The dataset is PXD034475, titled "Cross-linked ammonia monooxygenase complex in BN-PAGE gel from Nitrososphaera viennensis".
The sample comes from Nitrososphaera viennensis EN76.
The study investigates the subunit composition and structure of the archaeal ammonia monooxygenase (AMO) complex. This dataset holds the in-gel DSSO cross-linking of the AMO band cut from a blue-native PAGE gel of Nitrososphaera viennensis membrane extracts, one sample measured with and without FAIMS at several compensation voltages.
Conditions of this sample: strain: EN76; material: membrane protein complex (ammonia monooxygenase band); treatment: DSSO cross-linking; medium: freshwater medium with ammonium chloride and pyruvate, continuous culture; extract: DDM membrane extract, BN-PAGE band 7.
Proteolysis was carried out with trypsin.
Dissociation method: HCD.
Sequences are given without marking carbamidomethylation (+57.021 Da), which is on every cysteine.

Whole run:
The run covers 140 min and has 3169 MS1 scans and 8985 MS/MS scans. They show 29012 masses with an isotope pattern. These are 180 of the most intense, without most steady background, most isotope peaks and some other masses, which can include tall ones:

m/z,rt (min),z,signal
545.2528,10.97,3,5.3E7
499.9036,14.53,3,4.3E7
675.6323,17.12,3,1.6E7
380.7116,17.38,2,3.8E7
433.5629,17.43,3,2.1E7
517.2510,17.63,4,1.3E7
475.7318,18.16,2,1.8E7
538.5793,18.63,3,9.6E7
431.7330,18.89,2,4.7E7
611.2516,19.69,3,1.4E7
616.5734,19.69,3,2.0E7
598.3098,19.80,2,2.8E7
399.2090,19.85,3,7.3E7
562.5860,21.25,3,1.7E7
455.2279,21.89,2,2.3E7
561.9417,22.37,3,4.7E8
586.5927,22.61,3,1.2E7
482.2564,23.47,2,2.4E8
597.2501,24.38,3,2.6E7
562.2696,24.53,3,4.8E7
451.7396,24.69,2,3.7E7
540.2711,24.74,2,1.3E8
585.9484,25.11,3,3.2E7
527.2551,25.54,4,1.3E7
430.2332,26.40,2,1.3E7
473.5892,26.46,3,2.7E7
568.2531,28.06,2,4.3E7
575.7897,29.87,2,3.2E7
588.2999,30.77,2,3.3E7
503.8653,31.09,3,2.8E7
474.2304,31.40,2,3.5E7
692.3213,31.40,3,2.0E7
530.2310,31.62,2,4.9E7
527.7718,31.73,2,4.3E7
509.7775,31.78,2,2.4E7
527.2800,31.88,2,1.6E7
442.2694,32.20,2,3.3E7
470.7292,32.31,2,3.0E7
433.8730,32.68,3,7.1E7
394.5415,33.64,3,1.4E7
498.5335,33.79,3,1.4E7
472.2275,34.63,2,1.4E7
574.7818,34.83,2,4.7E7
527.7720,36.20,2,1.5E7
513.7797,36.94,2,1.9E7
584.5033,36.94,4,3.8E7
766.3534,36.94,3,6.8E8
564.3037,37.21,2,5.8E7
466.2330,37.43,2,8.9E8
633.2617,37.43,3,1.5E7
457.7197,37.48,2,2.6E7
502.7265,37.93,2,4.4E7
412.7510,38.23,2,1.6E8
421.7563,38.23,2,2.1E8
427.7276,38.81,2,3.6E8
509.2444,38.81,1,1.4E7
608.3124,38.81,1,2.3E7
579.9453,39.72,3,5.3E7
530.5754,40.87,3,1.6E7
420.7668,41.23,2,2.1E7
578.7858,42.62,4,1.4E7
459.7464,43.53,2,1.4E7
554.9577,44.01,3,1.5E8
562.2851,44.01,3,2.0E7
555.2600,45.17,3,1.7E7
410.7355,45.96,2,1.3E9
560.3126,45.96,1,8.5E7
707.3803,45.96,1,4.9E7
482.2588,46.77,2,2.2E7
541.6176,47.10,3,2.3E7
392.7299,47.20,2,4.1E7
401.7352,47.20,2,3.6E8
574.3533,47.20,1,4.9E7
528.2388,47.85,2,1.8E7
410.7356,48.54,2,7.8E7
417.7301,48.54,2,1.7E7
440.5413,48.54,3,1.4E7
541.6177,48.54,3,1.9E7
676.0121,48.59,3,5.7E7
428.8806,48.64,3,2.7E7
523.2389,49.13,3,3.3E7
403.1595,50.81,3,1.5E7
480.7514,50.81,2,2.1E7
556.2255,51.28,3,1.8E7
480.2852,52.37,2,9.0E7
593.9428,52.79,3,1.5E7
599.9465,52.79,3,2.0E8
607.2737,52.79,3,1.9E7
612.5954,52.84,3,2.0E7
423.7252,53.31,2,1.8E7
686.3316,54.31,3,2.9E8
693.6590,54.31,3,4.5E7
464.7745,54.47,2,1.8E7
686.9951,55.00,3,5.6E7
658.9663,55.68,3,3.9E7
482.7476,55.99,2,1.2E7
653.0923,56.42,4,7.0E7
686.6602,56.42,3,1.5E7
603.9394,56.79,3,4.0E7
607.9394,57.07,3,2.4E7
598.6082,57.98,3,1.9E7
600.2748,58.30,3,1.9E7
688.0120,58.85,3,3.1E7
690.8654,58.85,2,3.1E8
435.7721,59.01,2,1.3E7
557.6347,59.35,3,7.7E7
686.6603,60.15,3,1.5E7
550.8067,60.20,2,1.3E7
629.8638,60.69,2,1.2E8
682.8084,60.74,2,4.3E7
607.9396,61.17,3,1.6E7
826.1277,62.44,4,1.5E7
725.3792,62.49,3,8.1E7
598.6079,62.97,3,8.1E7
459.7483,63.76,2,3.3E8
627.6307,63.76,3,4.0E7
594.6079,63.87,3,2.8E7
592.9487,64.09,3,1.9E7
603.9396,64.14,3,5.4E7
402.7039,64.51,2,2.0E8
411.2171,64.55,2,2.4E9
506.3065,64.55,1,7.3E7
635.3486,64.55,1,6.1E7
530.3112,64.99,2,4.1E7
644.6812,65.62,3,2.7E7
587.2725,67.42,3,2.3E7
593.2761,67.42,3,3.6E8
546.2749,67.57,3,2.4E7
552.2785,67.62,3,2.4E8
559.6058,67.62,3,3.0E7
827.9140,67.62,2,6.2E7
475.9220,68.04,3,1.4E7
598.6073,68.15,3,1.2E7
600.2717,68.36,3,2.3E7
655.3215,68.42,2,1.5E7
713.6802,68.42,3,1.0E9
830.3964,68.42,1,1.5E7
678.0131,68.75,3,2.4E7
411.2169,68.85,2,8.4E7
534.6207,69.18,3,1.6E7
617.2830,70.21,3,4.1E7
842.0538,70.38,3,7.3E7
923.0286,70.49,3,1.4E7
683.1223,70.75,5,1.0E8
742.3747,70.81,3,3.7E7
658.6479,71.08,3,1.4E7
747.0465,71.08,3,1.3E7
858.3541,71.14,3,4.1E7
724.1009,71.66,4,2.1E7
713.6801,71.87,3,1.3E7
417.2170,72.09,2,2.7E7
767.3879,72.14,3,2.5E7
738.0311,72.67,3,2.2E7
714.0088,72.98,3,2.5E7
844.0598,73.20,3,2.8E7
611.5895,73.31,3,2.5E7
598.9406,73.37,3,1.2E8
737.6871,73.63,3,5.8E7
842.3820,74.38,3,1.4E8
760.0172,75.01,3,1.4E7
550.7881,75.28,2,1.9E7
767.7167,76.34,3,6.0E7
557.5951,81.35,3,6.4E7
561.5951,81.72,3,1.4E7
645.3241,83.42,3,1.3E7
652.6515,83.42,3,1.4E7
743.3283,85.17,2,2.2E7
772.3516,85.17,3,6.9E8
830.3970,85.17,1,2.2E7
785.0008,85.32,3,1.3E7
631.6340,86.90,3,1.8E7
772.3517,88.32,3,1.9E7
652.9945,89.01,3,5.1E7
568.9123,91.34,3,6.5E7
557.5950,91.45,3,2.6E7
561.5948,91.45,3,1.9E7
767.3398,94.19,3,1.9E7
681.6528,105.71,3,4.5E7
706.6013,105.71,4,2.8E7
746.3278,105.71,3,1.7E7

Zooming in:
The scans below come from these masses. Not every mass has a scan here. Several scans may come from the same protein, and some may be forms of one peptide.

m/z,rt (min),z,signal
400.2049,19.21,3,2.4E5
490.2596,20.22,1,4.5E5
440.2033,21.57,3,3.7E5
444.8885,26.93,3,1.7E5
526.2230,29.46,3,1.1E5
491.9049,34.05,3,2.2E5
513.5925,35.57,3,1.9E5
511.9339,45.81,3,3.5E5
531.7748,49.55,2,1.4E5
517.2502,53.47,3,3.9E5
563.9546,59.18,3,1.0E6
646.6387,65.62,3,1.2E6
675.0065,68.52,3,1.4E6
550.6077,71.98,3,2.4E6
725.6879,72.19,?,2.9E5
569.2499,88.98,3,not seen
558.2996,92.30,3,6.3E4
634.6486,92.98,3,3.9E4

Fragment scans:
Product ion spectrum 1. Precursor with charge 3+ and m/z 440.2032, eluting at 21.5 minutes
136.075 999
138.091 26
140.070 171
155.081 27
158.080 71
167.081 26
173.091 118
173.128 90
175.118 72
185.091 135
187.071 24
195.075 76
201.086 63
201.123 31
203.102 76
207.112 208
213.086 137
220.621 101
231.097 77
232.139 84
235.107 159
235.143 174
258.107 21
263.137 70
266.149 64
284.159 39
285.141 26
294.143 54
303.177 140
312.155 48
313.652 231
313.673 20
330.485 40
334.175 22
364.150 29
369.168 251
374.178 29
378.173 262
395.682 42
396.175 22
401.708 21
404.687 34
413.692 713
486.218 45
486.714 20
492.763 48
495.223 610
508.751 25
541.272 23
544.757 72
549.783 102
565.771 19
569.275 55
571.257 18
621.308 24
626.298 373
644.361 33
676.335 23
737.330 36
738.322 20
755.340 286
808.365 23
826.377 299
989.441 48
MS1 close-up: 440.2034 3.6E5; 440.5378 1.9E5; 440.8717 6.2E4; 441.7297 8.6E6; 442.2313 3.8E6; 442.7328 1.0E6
Peak identities:
| m/z | ion |
|---|---|
| 175.12 | y1 |
| 232.14 | y2 |
| 303.18 | y3 |
| 220.62 | y4 2+ |
| 569.28 | y5 |
| 285.14 | y5 2+ |
| 626.30 | y6 |
| 313.65 | y6 2+ |
| 755.34 | y7 |
| 378.17 | y7 2+ |
| 826.38 | y8 |
| 413.69 | y8 2+ |
| 989.44 | y9 |
| 495.22 | y9 2+ |
| 330.49 | y9 3+ |
| 544.76 | y10 2+ |
| 231.10 | b2 |
| 737.33 | y7-H2O |
| 369.17 | y7-H2O 2+ |
| 808.37 | y8-H2O |
| 404.69 | y8-H2O 2+ |
| 486.22 | y9-H2O 2+ |
| 486.71 | y9-NH3 2+ |
| 213.09 | b2-H2O |
| 312.16 | b3-H2O |
| 203.10 | a2 |
| 173.09 | AE-CO internal |
| 173.13 | TV-CO internal |
| 187.07 | EG internal |
| 201.09 | AE internal |
| 201.12 | TV internal |
| 207.11 | YA-CO internal |
| 235.11 | YA internal |
| 235.14 | VY-CO internal |
| 258.11 | AEG internal |
| 263.14 | VY internal |
| 334.18 | VYA internal |
| 364.15 | YAE internal |
| 136.08 | imm. Y |
Possible sequences: {"ETVYAEGEHAGR": "near certain"}

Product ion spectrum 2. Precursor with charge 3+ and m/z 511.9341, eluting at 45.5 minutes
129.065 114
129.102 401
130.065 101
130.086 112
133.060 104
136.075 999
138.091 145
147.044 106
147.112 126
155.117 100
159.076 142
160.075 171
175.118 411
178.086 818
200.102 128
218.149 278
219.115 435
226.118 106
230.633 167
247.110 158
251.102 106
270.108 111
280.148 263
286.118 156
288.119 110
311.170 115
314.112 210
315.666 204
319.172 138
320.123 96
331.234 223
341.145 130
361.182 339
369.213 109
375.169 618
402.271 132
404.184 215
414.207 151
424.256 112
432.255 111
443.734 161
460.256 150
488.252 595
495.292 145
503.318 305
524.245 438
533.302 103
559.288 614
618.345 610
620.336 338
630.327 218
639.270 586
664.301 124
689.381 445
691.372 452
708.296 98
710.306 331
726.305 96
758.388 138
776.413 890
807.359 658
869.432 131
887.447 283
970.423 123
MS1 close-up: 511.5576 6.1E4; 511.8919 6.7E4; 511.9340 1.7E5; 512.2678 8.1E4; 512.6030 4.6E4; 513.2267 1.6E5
Peak identities:
| m/z | ion |
|---|---|
| 147.11 | y1 |
| 218.15 | y2 |
| 331.23 | y3 |
| 402.27 | y4 |
| 503.32 | y5 |
| 618.35 | y6 |
| 689.38 | y7 |
| 776.41 | y8 |
| 247.11 | b2 |
| 375.17 | b3 |
| 488.25 | b4 |
| 559.29 | b5 |
| 630.33 | b6 |
| 758.39 | b7 |
| 129.10 | y1-H2O |
| 130.09 | y1-NH3 |
| 887.45 | y9-NH3 |
| 443.73 | y9-H2O 2+ |
| 311.17 | b3-CH4SO |
| 424.26 | b4-CH4SO |
| 495.29 | b5-CH4SO |
| 219.12 | a2 |
| 460.26 | a4 |
| 270.11 | ADT-H2O internal |
| 288.12 | ADT internal |
Possible sequences: {"M(+15.99)VQIAAQSADTALAK": "near certain"}

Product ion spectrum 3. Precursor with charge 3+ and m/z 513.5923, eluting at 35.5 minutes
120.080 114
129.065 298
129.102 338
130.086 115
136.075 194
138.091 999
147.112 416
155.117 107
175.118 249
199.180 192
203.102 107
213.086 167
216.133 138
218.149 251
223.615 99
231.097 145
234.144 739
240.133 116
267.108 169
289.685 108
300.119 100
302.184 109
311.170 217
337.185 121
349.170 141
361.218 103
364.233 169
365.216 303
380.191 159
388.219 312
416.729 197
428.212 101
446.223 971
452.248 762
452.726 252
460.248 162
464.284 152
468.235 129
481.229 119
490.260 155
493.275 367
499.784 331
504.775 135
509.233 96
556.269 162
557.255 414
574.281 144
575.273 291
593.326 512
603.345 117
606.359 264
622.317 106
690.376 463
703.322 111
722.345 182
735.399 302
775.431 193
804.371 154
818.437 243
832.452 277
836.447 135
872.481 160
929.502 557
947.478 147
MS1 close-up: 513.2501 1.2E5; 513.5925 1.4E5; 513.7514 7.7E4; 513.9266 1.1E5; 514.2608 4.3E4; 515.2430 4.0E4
Peak identities:
| m/z | ion |
|---|---|
| 147.11 | y1 |
| 234.14 | y2 |
| 349.17 | y3 |
| 446.22 | y4 |
| 223.62 | y4 2+ |
| 574.28 | y5 |
| 703.32 | y6 |
| 804.37 | y7 |
| 364.23 | b3 |
| 493.28 | b4 |
| 606.36 | b5 |
| 735.40 | b6 |
| 836.45 | b7 |
| 129.10 | y1-H2O |
| 130.09 | y1-NH3 |
| 216.13 | y2-H2O |
| 428.21 | y4-H2O |
| 556.27 | y5-H2O |
| 557.26 | y5-NH3 |
| 818.44 | b7-H2O |
| 947.48 | b8-H2O |
| 199.18 | a2 |
| 300.12 | PDS internal |
| 380.19 | IHE internal |
| 509.23 | HELE internal |
Possible sequences: {"LIHELETEQPDSK": "near certain"}

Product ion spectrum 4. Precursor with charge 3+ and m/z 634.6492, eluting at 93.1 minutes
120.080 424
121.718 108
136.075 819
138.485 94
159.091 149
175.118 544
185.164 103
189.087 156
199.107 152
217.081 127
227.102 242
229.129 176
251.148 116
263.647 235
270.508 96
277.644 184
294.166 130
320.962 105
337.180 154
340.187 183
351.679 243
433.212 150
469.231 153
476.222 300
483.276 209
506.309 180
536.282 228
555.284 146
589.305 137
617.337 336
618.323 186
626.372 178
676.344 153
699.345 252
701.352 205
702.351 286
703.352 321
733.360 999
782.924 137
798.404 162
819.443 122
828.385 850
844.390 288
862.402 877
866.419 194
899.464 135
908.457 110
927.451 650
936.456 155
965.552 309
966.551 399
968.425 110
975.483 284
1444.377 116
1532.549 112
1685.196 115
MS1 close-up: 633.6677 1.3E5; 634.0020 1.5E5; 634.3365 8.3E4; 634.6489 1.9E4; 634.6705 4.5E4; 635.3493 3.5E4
Peak identities:
| m/z | ion |
|---|---|
| 175.12 | y1 |
| 476.22 | y3 |
| 589.31 | y4 |
| 676.34 | y5 |
| 733.36 | y6 |
| 862.40 | y7 |
| 975.48 | y8 |
| 251.15 | b2 |
| 536.28 | b5 |
| 699.35 | b6 |
| 828.39 | b7 |
| 927.45 | b8 |
| 844.39 | y7-H2O |
| 136.08 | imm. Y |
| 159.09 | imm. W |
Possible sequences: {"LHDGLYEVIEGSLWDR": "near certain"}

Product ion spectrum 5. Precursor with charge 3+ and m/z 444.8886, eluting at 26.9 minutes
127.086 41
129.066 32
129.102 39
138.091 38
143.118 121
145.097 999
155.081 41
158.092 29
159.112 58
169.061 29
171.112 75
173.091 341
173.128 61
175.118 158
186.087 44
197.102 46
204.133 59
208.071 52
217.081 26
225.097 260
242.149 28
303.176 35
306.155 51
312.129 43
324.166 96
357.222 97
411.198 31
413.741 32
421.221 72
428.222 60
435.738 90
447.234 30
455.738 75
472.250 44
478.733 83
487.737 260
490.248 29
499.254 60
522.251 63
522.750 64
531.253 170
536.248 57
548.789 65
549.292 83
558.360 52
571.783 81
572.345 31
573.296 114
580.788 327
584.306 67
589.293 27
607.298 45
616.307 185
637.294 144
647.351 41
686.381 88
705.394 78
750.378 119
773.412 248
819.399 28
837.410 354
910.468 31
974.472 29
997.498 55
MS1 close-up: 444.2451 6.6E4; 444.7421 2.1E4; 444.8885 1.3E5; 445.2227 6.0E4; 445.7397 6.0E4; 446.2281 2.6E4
Peak identities:
| m/z | ion |
|---|---|
| 175.12 | y1 |
| 421.22 | y3 |
| 536.25 | y4 |
| 637.29 | y5 |
| 750.38 | y6 |
| 837.41 | y7 |
| 974.47 | y8 |
| 487.74 | y8 2+ |
| 531.25 | y9 2+ |
| 580.79 | y10 2+ |
| 616.31 | y11 2+ |
| 173.09 | b2 |
| 158.09 | y1-NH3 |
| 357.22 | y3-CH4SO |
| 472.25 | y4-CH4SO |
| 573.30 | y5-CH4SO |
| 686.38 | y6-CH4SO |
| 773.41 | y7-CH4SO |
| 819.40 | y7-H2O |
| 910.47 | y8-CH4SO |
| 455.74 | y8-CH4SO 2+ |
| 478.73 | y8-H2O 2+ |
| 997.50 | y9-CH4SO |
| 499.25 | y9-CH4SO 2+ |
| 522.25 | y9-H2O 2+ |
| 548.79 | y10-CH4SO 2+ |
| 571.78 | y10-H2O 2+ |
| 584.31 | y11-CH4SO 2+ |
| 607.30 | y11-H2O 2+ |
| 155.08 | b2-H2O |
| 145.10 | a2 |
| 143.12 | AV-CO internal |
| 171.11 | AV internal |
| 197.10 | SH-CO internal |
| 217.08 | TD internal |
| 225.10 | SH internal |
| 306.16 | VSH-H2O internal |
| 312.13 | SHS internal |
| 324.17 | VSH internal |
| 411.20 | VSHS internal |
| 522.75 | y9-H2O 2+ isotope |
| 549.29 | y10-CH4SO 2+ isotope |
Possible sequences: {"TAVSHSLTDM(+15.99)VR": "near certain"}

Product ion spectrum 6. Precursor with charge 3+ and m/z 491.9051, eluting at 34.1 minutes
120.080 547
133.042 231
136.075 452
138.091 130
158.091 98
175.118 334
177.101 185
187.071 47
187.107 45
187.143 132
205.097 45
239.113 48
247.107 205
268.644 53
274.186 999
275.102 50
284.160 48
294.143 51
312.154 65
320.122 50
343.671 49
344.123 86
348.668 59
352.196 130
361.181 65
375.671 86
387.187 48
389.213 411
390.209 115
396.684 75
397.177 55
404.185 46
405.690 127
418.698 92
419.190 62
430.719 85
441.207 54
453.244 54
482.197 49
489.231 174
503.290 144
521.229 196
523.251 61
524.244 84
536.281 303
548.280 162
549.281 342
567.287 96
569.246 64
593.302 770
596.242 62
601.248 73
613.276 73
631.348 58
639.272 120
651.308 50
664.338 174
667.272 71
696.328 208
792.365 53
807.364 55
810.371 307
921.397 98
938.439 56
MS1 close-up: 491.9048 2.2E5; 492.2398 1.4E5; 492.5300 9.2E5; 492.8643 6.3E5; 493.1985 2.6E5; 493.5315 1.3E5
Peak identities:
| m/z | ion |
|---|---|
| 175.12 | y1 |
| 274.19 | y2 |
| 389.21 | y3 |
| 536.28 | y4 |
| 268.64 | y4 2+ |
| 593.30 | y5 |
| 664.34 | y6 |
| 352.20 | b3 |
| 453.24 | b4 |
| 567.29 | b6 |
| 696.33 | b7 |
| 348.67 | b7 2+ |
| 810.37 | b8 |
| 405.69 | b8 2+ |
| 441.21 | b9 2+ |
| 158.09 | y1-NH3 |
| 549.28 | b6-H2O |
| 792.37 | b8-H2O |
| 396.68 | b8-H2O 2+ |
| 397.18 | b8-NH3 2+ |
| 921.40 | b10-NH3 |
| 187.14 | a2 |
| 177.10 | GF-CO internal |
| 187.07 | GE internal |
| 205.10 | GF internal |
| 239.11 | HT internal |
| 320.12 | GFD internal |
| 419.19 | GFDV internal |
| 120.08 | imm. F |
Possible sequences: {"TLHTGGENAGFDVR": "near certain"}

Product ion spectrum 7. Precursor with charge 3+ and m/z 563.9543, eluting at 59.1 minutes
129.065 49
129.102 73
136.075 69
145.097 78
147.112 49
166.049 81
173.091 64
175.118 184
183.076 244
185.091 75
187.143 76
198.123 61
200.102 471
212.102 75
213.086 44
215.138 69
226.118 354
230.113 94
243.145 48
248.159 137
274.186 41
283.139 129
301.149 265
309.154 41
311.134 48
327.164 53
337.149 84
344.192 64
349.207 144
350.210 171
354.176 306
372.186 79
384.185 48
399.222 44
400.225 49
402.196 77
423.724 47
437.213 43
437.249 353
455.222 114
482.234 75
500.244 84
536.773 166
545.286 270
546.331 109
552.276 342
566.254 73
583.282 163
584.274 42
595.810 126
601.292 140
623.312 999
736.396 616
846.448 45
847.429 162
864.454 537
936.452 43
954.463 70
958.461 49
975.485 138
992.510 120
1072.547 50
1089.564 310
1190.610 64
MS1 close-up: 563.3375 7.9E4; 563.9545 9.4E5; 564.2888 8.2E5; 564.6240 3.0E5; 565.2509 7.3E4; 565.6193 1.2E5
Peak identities:
| m/z | ion |
|---|---|
| 175.12 | y1 |
| 274.19 | y2 |
| 437.25 | y3 |
| 552.28 | y4 |
| 623.31 | y5 |
| 736.40 | y6 |
| 864.45 | y7 |
| 992.51 | y8 |
| 1089.56 | y9 |
| 545.29 | y9 2+ |
| 1190.61 | y10 |
| 595.81 | y10 2+ |
| 200.10 | b2 |
| 301.15 | b3 |
| 372.19 | b4 |
| 500.24 | b5 |
| 601.29 | b6 |
| 954.46 | b9 |
| 846.45 | y7-H2O |
| 847.43 | y7-NH3 |
| 423.72 | y7-H2O 2+ |
| 975.49 | y8-NH3 |
| 1072.55 | y9-NH3 |
| 536.77 | y9-NH3 2+ |
| 183.08 | b2-NH3 |
| 283.14 | b3-H2O |
| 354.18 | b4-H2O |
| 482.23 | b5-H2O |
| 583.28 | b6-H2O |
| 936.45 | b9-H2O |
| 344.19 | a4 |
| 145.10 | TA-CO internal |
| 173.09 | TA internal |
| 198.12 | PQ-CO internal |
| 212.10 | QT-H2O internal |
| 226.12 | PQ internal |
| 230.11 | QT internal |
| 309.15 | QTP-H2O internal |
| 327.16 | QTP internal |
| 402.20 | TAQT internal |
| 455.22 | QTPQ internal |
| 136.08 | imm. Y |
Possible sequences: {"AQTAQTPQQLADYVR": "near certain"}

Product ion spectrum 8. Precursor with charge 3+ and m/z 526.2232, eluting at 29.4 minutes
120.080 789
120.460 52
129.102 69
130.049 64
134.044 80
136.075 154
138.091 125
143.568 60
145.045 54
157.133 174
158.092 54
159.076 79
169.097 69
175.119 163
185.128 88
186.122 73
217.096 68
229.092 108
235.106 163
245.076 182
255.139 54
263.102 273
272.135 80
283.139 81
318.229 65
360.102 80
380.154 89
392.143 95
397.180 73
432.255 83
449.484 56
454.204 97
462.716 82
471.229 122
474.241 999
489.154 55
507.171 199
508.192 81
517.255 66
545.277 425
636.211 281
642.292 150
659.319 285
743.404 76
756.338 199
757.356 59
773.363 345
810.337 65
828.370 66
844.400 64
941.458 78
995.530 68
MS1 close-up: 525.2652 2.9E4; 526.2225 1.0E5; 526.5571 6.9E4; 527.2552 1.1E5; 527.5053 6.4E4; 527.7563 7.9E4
Peak identities:
| m/z | ion |
|---|---|
| 175.12 | y1 |
| 474.24 | y4 |
| 545.28 | y5 |
| 659.32 | y6 |
| 773.36 | y7 |
| 844.40 | y8 |
| 941.46 | y9 |
| 471.23 | y9 2+ |
| 263.10 | b2 |
| 392.14 | b3 |
| 507.17 | b4 |
| 636.21 | b5 |
| 158.09 | y1-NH3 |
| 272.14 | y2-NH3 |
| 642.29 | y6-NH3 |
| 756.34 | y7-NH3 |
| 462.72 | y9-NH3 2+ |
| 235.11 | a2 |
| 169.10 | PA internal |
| 229.09 | NN internal |
| 245.08 | DE internal |
| 283.14 | PAN internal |
| 360.10 | DED internal |
| 397.18 | PANN internal |
| 120.08 | imm. F |
Possible sequences: {"FDEDEPANNAGQNR": "near certain"}

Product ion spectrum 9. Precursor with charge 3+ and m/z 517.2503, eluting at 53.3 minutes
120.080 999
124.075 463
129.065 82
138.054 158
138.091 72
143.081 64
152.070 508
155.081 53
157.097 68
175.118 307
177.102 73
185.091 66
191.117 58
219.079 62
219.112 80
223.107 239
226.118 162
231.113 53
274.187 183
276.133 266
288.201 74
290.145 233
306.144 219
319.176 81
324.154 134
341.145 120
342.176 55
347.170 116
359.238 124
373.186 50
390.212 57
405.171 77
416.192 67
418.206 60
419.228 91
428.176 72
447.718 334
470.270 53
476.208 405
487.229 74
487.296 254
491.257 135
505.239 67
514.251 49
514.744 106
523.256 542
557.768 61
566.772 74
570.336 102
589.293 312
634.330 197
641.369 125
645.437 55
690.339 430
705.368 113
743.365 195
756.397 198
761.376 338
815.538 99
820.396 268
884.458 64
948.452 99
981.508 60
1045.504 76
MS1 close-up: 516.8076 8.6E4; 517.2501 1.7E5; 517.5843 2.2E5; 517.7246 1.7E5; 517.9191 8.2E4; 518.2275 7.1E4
Peak identities:
| m/z | ion |
|---|---|
| 175.12 | y1 |
| 288.20 | y2 |
| 359.24 | y3 |
| 487.30 | y4 |
| 634.33 | y5 |
| 705.37 | y6 |
| 820.40 | y7 |
| 948.45 | y8 |
| 1045.50 | y9 |
| 523.26 | y9 2+ |
| 566.77 | y10 2+ |
| 129.07 | b2 |
| 276.13 | b3 |
| 347.17 | b4 |
| 418.21 | b5 |
| 505.24 | b6 |
| 470.27 | y4-NH3 |
| 570.34 | y5-CH4SO |
| 641.37 | y6-CH4SO |
| 756.40 | y7-CH4SO |
| 884.46 | y8-CH4SO |
| 981.51 | y9-CH4SO |
| 491.26 | y9-CH4SO 2+ |
| 514.25 | y9-H2O 2+ |
| 514.74 | y9-NH3 2+ |
| 557.77 | y10-H2O 2+ |
| 487.23 | b6-H2O |
| 319.18 | a4 |
| 390.21 | a5 |
| 341.15 | PQD internal |
| 428.18 | SPQD internal |
| 120.08 | imm. F |
Possible sequences: {"AGFAASPQDAM(+15.99)QALR": "near certain"}

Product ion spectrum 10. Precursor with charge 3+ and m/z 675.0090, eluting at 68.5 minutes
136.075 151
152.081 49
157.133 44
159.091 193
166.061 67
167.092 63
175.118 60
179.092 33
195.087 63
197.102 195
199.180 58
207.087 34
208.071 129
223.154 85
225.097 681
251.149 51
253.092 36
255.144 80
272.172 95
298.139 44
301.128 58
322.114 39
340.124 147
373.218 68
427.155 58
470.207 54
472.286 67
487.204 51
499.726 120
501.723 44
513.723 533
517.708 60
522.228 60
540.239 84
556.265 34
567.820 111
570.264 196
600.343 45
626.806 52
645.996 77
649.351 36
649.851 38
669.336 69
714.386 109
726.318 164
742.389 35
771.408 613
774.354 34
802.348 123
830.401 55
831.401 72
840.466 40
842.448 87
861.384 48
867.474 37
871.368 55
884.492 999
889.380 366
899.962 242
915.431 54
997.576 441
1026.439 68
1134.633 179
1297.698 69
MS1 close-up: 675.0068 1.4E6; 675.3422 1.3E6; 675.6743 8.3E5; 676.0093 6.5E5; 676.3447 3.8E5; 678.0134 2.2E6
Peak identities:
| m/z | ion |
|---|---|
| 175.12 | y1 |
| 272.17 | y2 |
| 373.22 | y3 |
| 472.29 | y4 |
| 600.34 | y5 |
| 714.39 | y6 |
| 771.41 | y7 |
| 884.49 | y8 |
| 997.58 | y9 |
| 1134.63 | y10 |
| 567.82 | y10 2+ |
| 1297.70 | y11 |
| 649.35 | y11 2+ |
| 742.39 | y12 2+ |
| 842.45 | y14 2+ |
| 899.96 | y15 2+ |
| 646.00 | y16 3+ |
| 225.10 | b2 |
| 340.12 | b3 |
| 427.16 | b4 |
| 540.24 | b5 |
| 726.32 | b6 |
| 889.38 | b7 |
| 1026.44 | b8 |
| 513.72 | b8 2+ |
| 570.26 | b9 2+ |
| 626.81 | b10 2+ |
| 255.14 | y2-NH3 |
| 207.09 | b2-H2O |
| 322.11 | b3-H2O |
| 522.23 | b5-H2O |
| 871.37 | b7-H2O |
| 197.10 | a2 |
| 861.38 | a7 |
| 669.34 | p-NH3 3+ |
| 223.15 | HI-CO internal |
| 251.15 | HI internal |
| 253.09 | HD internal |
| 301.13 | YH internal |
| 487.20 | WYH internal |
| 136.08 | imm. Y |
| 159.09 | imm. W |
| 649.85 | y11 2+ isotope |
Possible sequences: {"SHDSLWYHILGNQVTPR": "near certain"}

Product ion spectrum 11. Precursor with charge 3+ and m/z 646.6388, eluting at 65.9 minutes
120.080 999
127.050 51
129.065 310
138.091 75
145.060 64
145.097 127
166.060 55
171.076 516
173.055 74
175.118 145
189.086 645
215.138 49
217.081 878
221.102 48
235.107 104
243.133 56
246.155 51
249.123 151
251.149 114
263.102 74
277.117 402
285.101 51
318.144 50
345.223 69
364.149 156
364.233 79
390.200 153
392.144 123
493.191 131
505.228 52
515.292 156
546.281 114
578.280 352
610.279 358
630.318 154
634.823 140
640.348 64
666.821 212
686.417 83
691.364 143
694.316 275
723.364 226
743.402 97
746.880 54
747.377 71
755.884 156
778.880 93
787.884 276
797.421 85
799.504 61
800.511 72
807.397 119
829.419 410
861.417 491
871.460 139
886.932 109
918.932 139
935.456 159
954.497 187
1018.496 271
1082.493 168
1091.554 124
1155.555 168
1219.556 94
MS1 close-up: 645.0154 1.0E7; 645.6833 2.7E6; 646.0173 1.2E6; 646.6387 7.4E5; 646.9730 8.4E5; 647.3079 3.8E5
Peak identities:
| m/z | ion |
|---|---|
| 175.12 | y1 |
| 246.16 | y2 |
| 345.22 | y3 |
| 694.32 | y6 |
| 807.40 | y7 |
| 935.46 | y8 |
| 1082.49 | y9 |
| 1219.56 | y10 |
| 610.28 | y10 2+ |
| 666.82 | y11 2+ |
| 723.36 | y12 2+ |
| 787.88 | y13 2+ |
| 861.42 | y14 2+ |
| 918.93 | y15 2+ |
| 217.08 | b2 |
| 364.15 | b3 |
| 493.19 | b4 |
| 515.29 | y5-CH4SO |
| 630.32 | y6-CH4SO |
| 743.40 | y7-CH4SO |
| 871.46 | y8-CH4SO |
| 1018.50 | y9-CH4SO |
| 1155.56 | y10-CH4SO |
| 578.28 | y10-CH4SO 2+ |
| 634.82 | y11-CH4SO 2+ |
| 691.36 | y12-CH4SO 2+ |
| 755.88 | y13-CH4SO 2+ |
| 778.88 | y13-H2O 2+ |
| 829.42 | y14-CH4SO 2+ |
| 886.93 | y15-CH4SO 2+ |
| 189.09 | a2 |
| 215.14 | EI-CO internal |
| 235.11 | DF-CO internal |
| 243.13 | EI internal |
| 249.12 | FE-CO internal |
| 251.15 | IH internal |
| 263.10 | DF internal |
| 277.12 | FE internal |
| 285.10 | HM(+15.99) internal |
| 364.23 | IIH internal |
| 390.20 | FEI internal |
| 392.14 | DFE internal |
| 505.23 | DFEI internal |
| 120.08 | imm. F |
Possible sequences: {"TDFEIIHM(+15.99)QLDSM(+15.99)VAR": "near certain"}

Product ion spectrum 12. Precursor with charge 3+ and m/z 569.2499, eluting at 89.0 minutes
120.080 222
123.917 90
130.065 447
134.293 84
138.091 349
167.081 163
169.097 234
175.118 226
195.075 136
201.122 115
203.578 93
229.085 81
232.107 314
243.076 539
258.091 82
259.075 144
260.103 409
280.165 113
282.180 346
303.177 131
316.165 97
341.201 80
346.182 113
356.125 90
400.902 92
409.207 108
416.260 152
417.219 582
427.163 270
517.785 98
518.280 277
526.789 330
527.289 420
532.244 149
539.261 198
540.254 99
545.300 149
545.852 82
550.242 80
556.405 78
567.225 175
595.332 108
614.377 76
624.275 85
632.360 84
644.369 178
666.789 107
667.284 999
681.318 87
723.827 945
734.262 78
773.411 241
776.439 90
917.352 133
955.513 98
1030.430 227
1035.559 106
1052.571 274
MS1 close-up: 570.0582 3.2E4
Peak identities: nothing assigned
Possible sequences: none found

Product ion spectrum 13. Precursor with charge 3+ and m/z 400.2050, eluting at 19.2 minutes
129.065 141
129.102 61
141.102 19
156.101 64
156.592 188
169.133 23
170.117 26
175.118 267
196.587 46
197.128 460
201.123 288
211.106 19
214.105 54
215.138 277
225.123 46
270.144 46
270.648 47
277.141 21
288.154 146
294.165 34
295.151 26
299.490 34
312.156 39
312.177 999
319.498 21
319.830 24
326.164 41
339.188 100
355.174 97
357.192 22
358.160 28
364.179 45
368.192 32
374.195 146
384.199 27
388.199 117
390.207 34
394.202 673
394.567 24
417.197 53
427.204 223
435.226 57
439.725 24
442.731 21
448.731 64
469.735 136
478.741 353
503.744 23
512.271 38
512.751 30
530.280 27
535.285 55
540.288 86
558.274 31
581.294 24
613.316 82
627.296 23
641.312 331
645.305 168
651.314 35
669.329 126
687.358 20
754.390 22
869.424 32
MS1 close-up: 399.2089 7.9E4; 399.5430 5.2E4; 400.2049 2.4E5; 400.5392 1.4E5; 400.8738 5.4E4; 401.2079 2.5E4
Peak identities:
| m/z | ion |
|---|---|
| 175.12 | y1 |
| 312.18 | y2 |
| 156.59 | y2 2+ |
| 427.20 | y3 |
| 214.11 | y3 2+ |
| 540.29 | y4 |
| 270.65 | y4 2+ |
| 669.33 | y5 |
| 435.23 | y6 2+ |
| 478.74 | y7 2+ |
| 319.50 | y7 3+ |
| 535.29 | y8 2+ |
| 357.19 | y8 3+ |
| 530.28 | b4 |
| 512.75 | b8 2+ |
| 294.17 | y2-H2O |
| 295.15 | y2-NH3 |
| 651.31 | y5-H2O |
| 326.16 | y5-H2O 2+ |
| 469.74 | y7-H2O 2+ |
| 225.12 | b2-H2O |
| 312.16 | b3-H2O |
| 512.27 | b4-H2O |
| 641.31 | b5-H2O |
| 754.39 | b6-H2O |
| 869.42 | b7-H2O |
| 503.74 | b8-H2O 2+ |
| 215.14 | a2 |
| 394.20 | p-H2O 3+ |
| 201.12 | IS internal |
| 270.14 | SK(+72.02)-H2O internal |
| 288.15 | SK(+72.02) internal |
| 358.16 | ELD internal |
| 417.20 | SK(+72.02)E internal |
| 558.27 | K(+72.02)ELD internal |
| 319.83 | y7 3+ isotope |
Possible sequences: {"EISK(+72.02)ELDHR": "likely"}

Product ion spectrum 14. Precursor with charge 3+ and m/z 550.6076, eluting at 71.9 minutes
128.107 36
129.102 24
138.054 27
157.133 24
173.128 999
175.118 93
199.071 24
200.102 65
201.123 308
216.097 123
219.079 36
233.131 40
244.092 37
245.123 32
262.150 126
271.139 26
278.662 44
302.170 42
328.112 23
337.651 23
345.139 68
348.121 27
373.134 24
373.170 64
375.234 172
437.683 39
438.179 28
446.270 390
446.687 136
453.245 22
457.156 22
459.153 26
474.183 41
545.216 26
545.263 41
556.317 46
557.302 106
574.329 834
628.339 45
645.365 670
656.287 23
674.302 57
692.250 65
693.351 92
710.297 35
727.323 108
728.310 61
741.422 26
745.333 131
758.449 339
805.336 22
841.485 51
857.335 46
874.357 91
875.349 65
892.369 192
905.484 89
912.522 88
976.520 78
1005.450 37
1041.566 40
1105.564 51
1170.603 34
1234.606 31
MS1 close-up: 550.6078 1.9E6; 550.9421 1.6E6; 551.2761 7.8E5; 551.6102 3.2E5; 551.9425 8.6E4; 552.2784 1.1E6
Peak identities:
| m/z | ion |
|---|---|
| 175.12 | y1 |
| 262.15 | y2 |
| 375.23 | y3 |
| 446.27 | y4 |
| 574.33 | y5 |
| 645.37 | y6 |
| 758.45 | y7 |
| 905.48 | y8 |
| 453.25 | y8 2+ |
| 976.52 | y9 |
| 1105.56 | y10 |
| 1234.61 | y11 |
| 201.12 | b2 |
| 302.17 | b3 |
| 674.30 | b6 |
| 745.33 | b7 |
| 892.37 | b8 |
| 1005.45 | b9 |
| 245.12 | y2-NH3 |
| 556.32 | y5-H2O |
| 557.30 | y5-NH3 |
| 278.66 | y5-H2O 2+ |
| 628.34 | y6-NH3 |
| 741.42 | y7-NH3 |
| 841.49 | y8-CH4SO |
| 912.52 | y9-CH4SO |
| 1041.57 | y10-CH4SO |
| 1170.60 | y11-CH4SO |
| 656.29 | b6-H2O |
| 727.32 | b7-H2O |
| 728.31 | b7-NH3 |
| 874.36 | b8-H2O |
| 875.35 | b8-NH3 |
| 173.13 | a2 |
| 200.10 | AQ internal |
| 216.10 | TN internal |
| 219.08 | AM(+15.99) internal |
| 244.09 | NE internal |
| 271.14 | AQA internal |
| 345.14 | TNE internal |
| 348.12 | EAM(+15.99) internal |
| 373.13 | NEE internal |
| 474.18 | TNEE internal |
Possible sequences: {"TVTNEEAM(+15.99)IAQALSR": "near certain"}

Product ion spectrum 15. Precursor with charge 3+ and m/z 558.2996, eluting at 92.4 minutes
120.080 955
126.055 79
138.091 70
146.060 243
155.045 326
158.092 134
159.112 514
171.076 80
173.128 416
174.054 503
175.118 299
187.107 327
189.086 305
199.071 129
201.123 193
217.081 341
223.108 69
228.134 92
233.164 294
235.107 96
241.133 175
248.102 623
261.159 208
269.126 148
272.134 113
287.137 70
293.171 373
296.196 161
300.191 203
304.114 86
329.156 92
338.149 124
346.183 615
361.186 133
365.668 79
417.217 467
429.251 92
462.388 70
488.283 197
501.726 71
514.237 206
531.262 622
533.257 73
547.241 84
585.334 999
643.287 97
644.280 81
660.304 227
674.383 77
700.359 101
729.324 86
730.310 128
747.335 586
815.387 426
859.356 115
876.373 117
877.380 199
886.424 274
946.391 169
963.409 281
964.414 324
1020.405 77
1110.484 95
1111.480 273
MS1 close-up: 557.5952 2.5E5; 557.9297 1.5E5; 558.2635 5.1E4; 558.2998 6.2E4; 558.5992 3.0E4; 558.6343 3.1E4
Peak identities:
| m/z | ion |
|---|---|
| 175.12 | y1 |
| 488.28 | y4 |
| 585.33 | y5 |
| 293.17 | y5 2+ |
| 700.36 | y6 |
| 815.39 | y7 |
| 886.42 | y8 |
| 187.11 | b2 |
| 300.19 | b3 |
| 674.38 | b6 |
| 158.09 | y1-NH3 |
| 287.14 | y2-NH3 |
| 429.25 | b4-H2O |
| 159.11 | a2 |
| 120.08 | imm. F |
Possible sequences: {"SVLFLNLADDPAIER": "near certain"}

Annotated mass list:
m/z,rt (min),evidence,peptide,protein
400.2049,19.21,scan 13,EISK(+72.02)ELDHR (uncertain),"hsp21, if the peptide is right"
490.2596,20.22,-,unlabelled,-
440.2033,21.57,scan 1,ETVYAEGEHAGR,DUF1512 domain-containing protein (A0A060HP75)
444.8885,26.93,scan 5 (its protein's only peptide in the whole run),TAVSHSLTDM(+15.99)VR,Uncharacterized protein (A0A060HJ66) (rests on one peptide)
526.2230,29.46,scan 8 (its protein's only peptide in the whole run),FDEDEPANNAGQNR,Uncharacterized protein (A0A060HNE0) (rests on one peptide)
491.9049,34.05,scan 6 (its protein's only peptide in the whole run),TLHTGGENAGFDVR,Small GTP-binding protein (A0A060HG36) (rests on one peptide)
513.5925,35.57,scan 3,LIHELETEQPDSK,Radical SAM domain protein (A0A060HKS1)
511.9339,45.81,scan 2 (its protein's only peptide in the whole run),M(+15.99)VQIAAQSADTALAK,Uncharacterized protein (A0A060HP55) (rests on one peptide)
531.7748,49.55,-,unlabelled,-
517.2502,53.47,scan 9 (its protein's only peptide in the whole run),AGFAASPQDAM(+15.99)QALR,"Putative pre-mRNA processing ribonucleoprotein, snoRNA-binding domain (A0A060HHE1) (rests on one peptide)"
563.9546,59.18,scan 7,AQTAQTPQQLADYVR,Glycosyl transferase family 2 (A0A060HBW5)
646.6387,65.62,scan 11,TDFEIIHM(+15.99)QLDSM(+15.99)VAR,Glycosyl transferase family 2 (A0A060HBW5)
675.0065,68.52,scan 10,SHDSLWYHILGNQVTPR,Radical SAM domain protein (A0A060HKS1)
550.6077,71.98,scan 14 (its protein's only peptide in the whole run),TVTNEEAM(+15.99)IAQALSR,Uncharacterized protein (A0A060HCG6) (rests on one peptide)
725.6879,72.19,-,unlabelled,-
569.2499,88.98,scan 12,unlabelled,-
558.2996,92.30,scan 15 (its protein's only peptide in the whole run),SVLFLNLADDPAIER,atpB (rests on one peptide)
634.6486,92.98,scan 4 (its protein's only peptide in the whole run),LHDGLYEVIEGSLWDR,Uncharacterized protein (A0A060HIR4) (rests on one peptide)

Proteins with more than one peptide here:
- Scans 3 and 10: 2 peptides of Radical SAM domain protein (NVIE_028400, A0A060HKS1). These scans cover residues 39-55 and 461-473 of its 575 residues.
- Scans 7 and 11: 2 peptides of Glycosyl transferase family 2 (NVIE_000880, A0A060HBW5). These scans cover residues 569-583 and 604-619 of its 700 residues.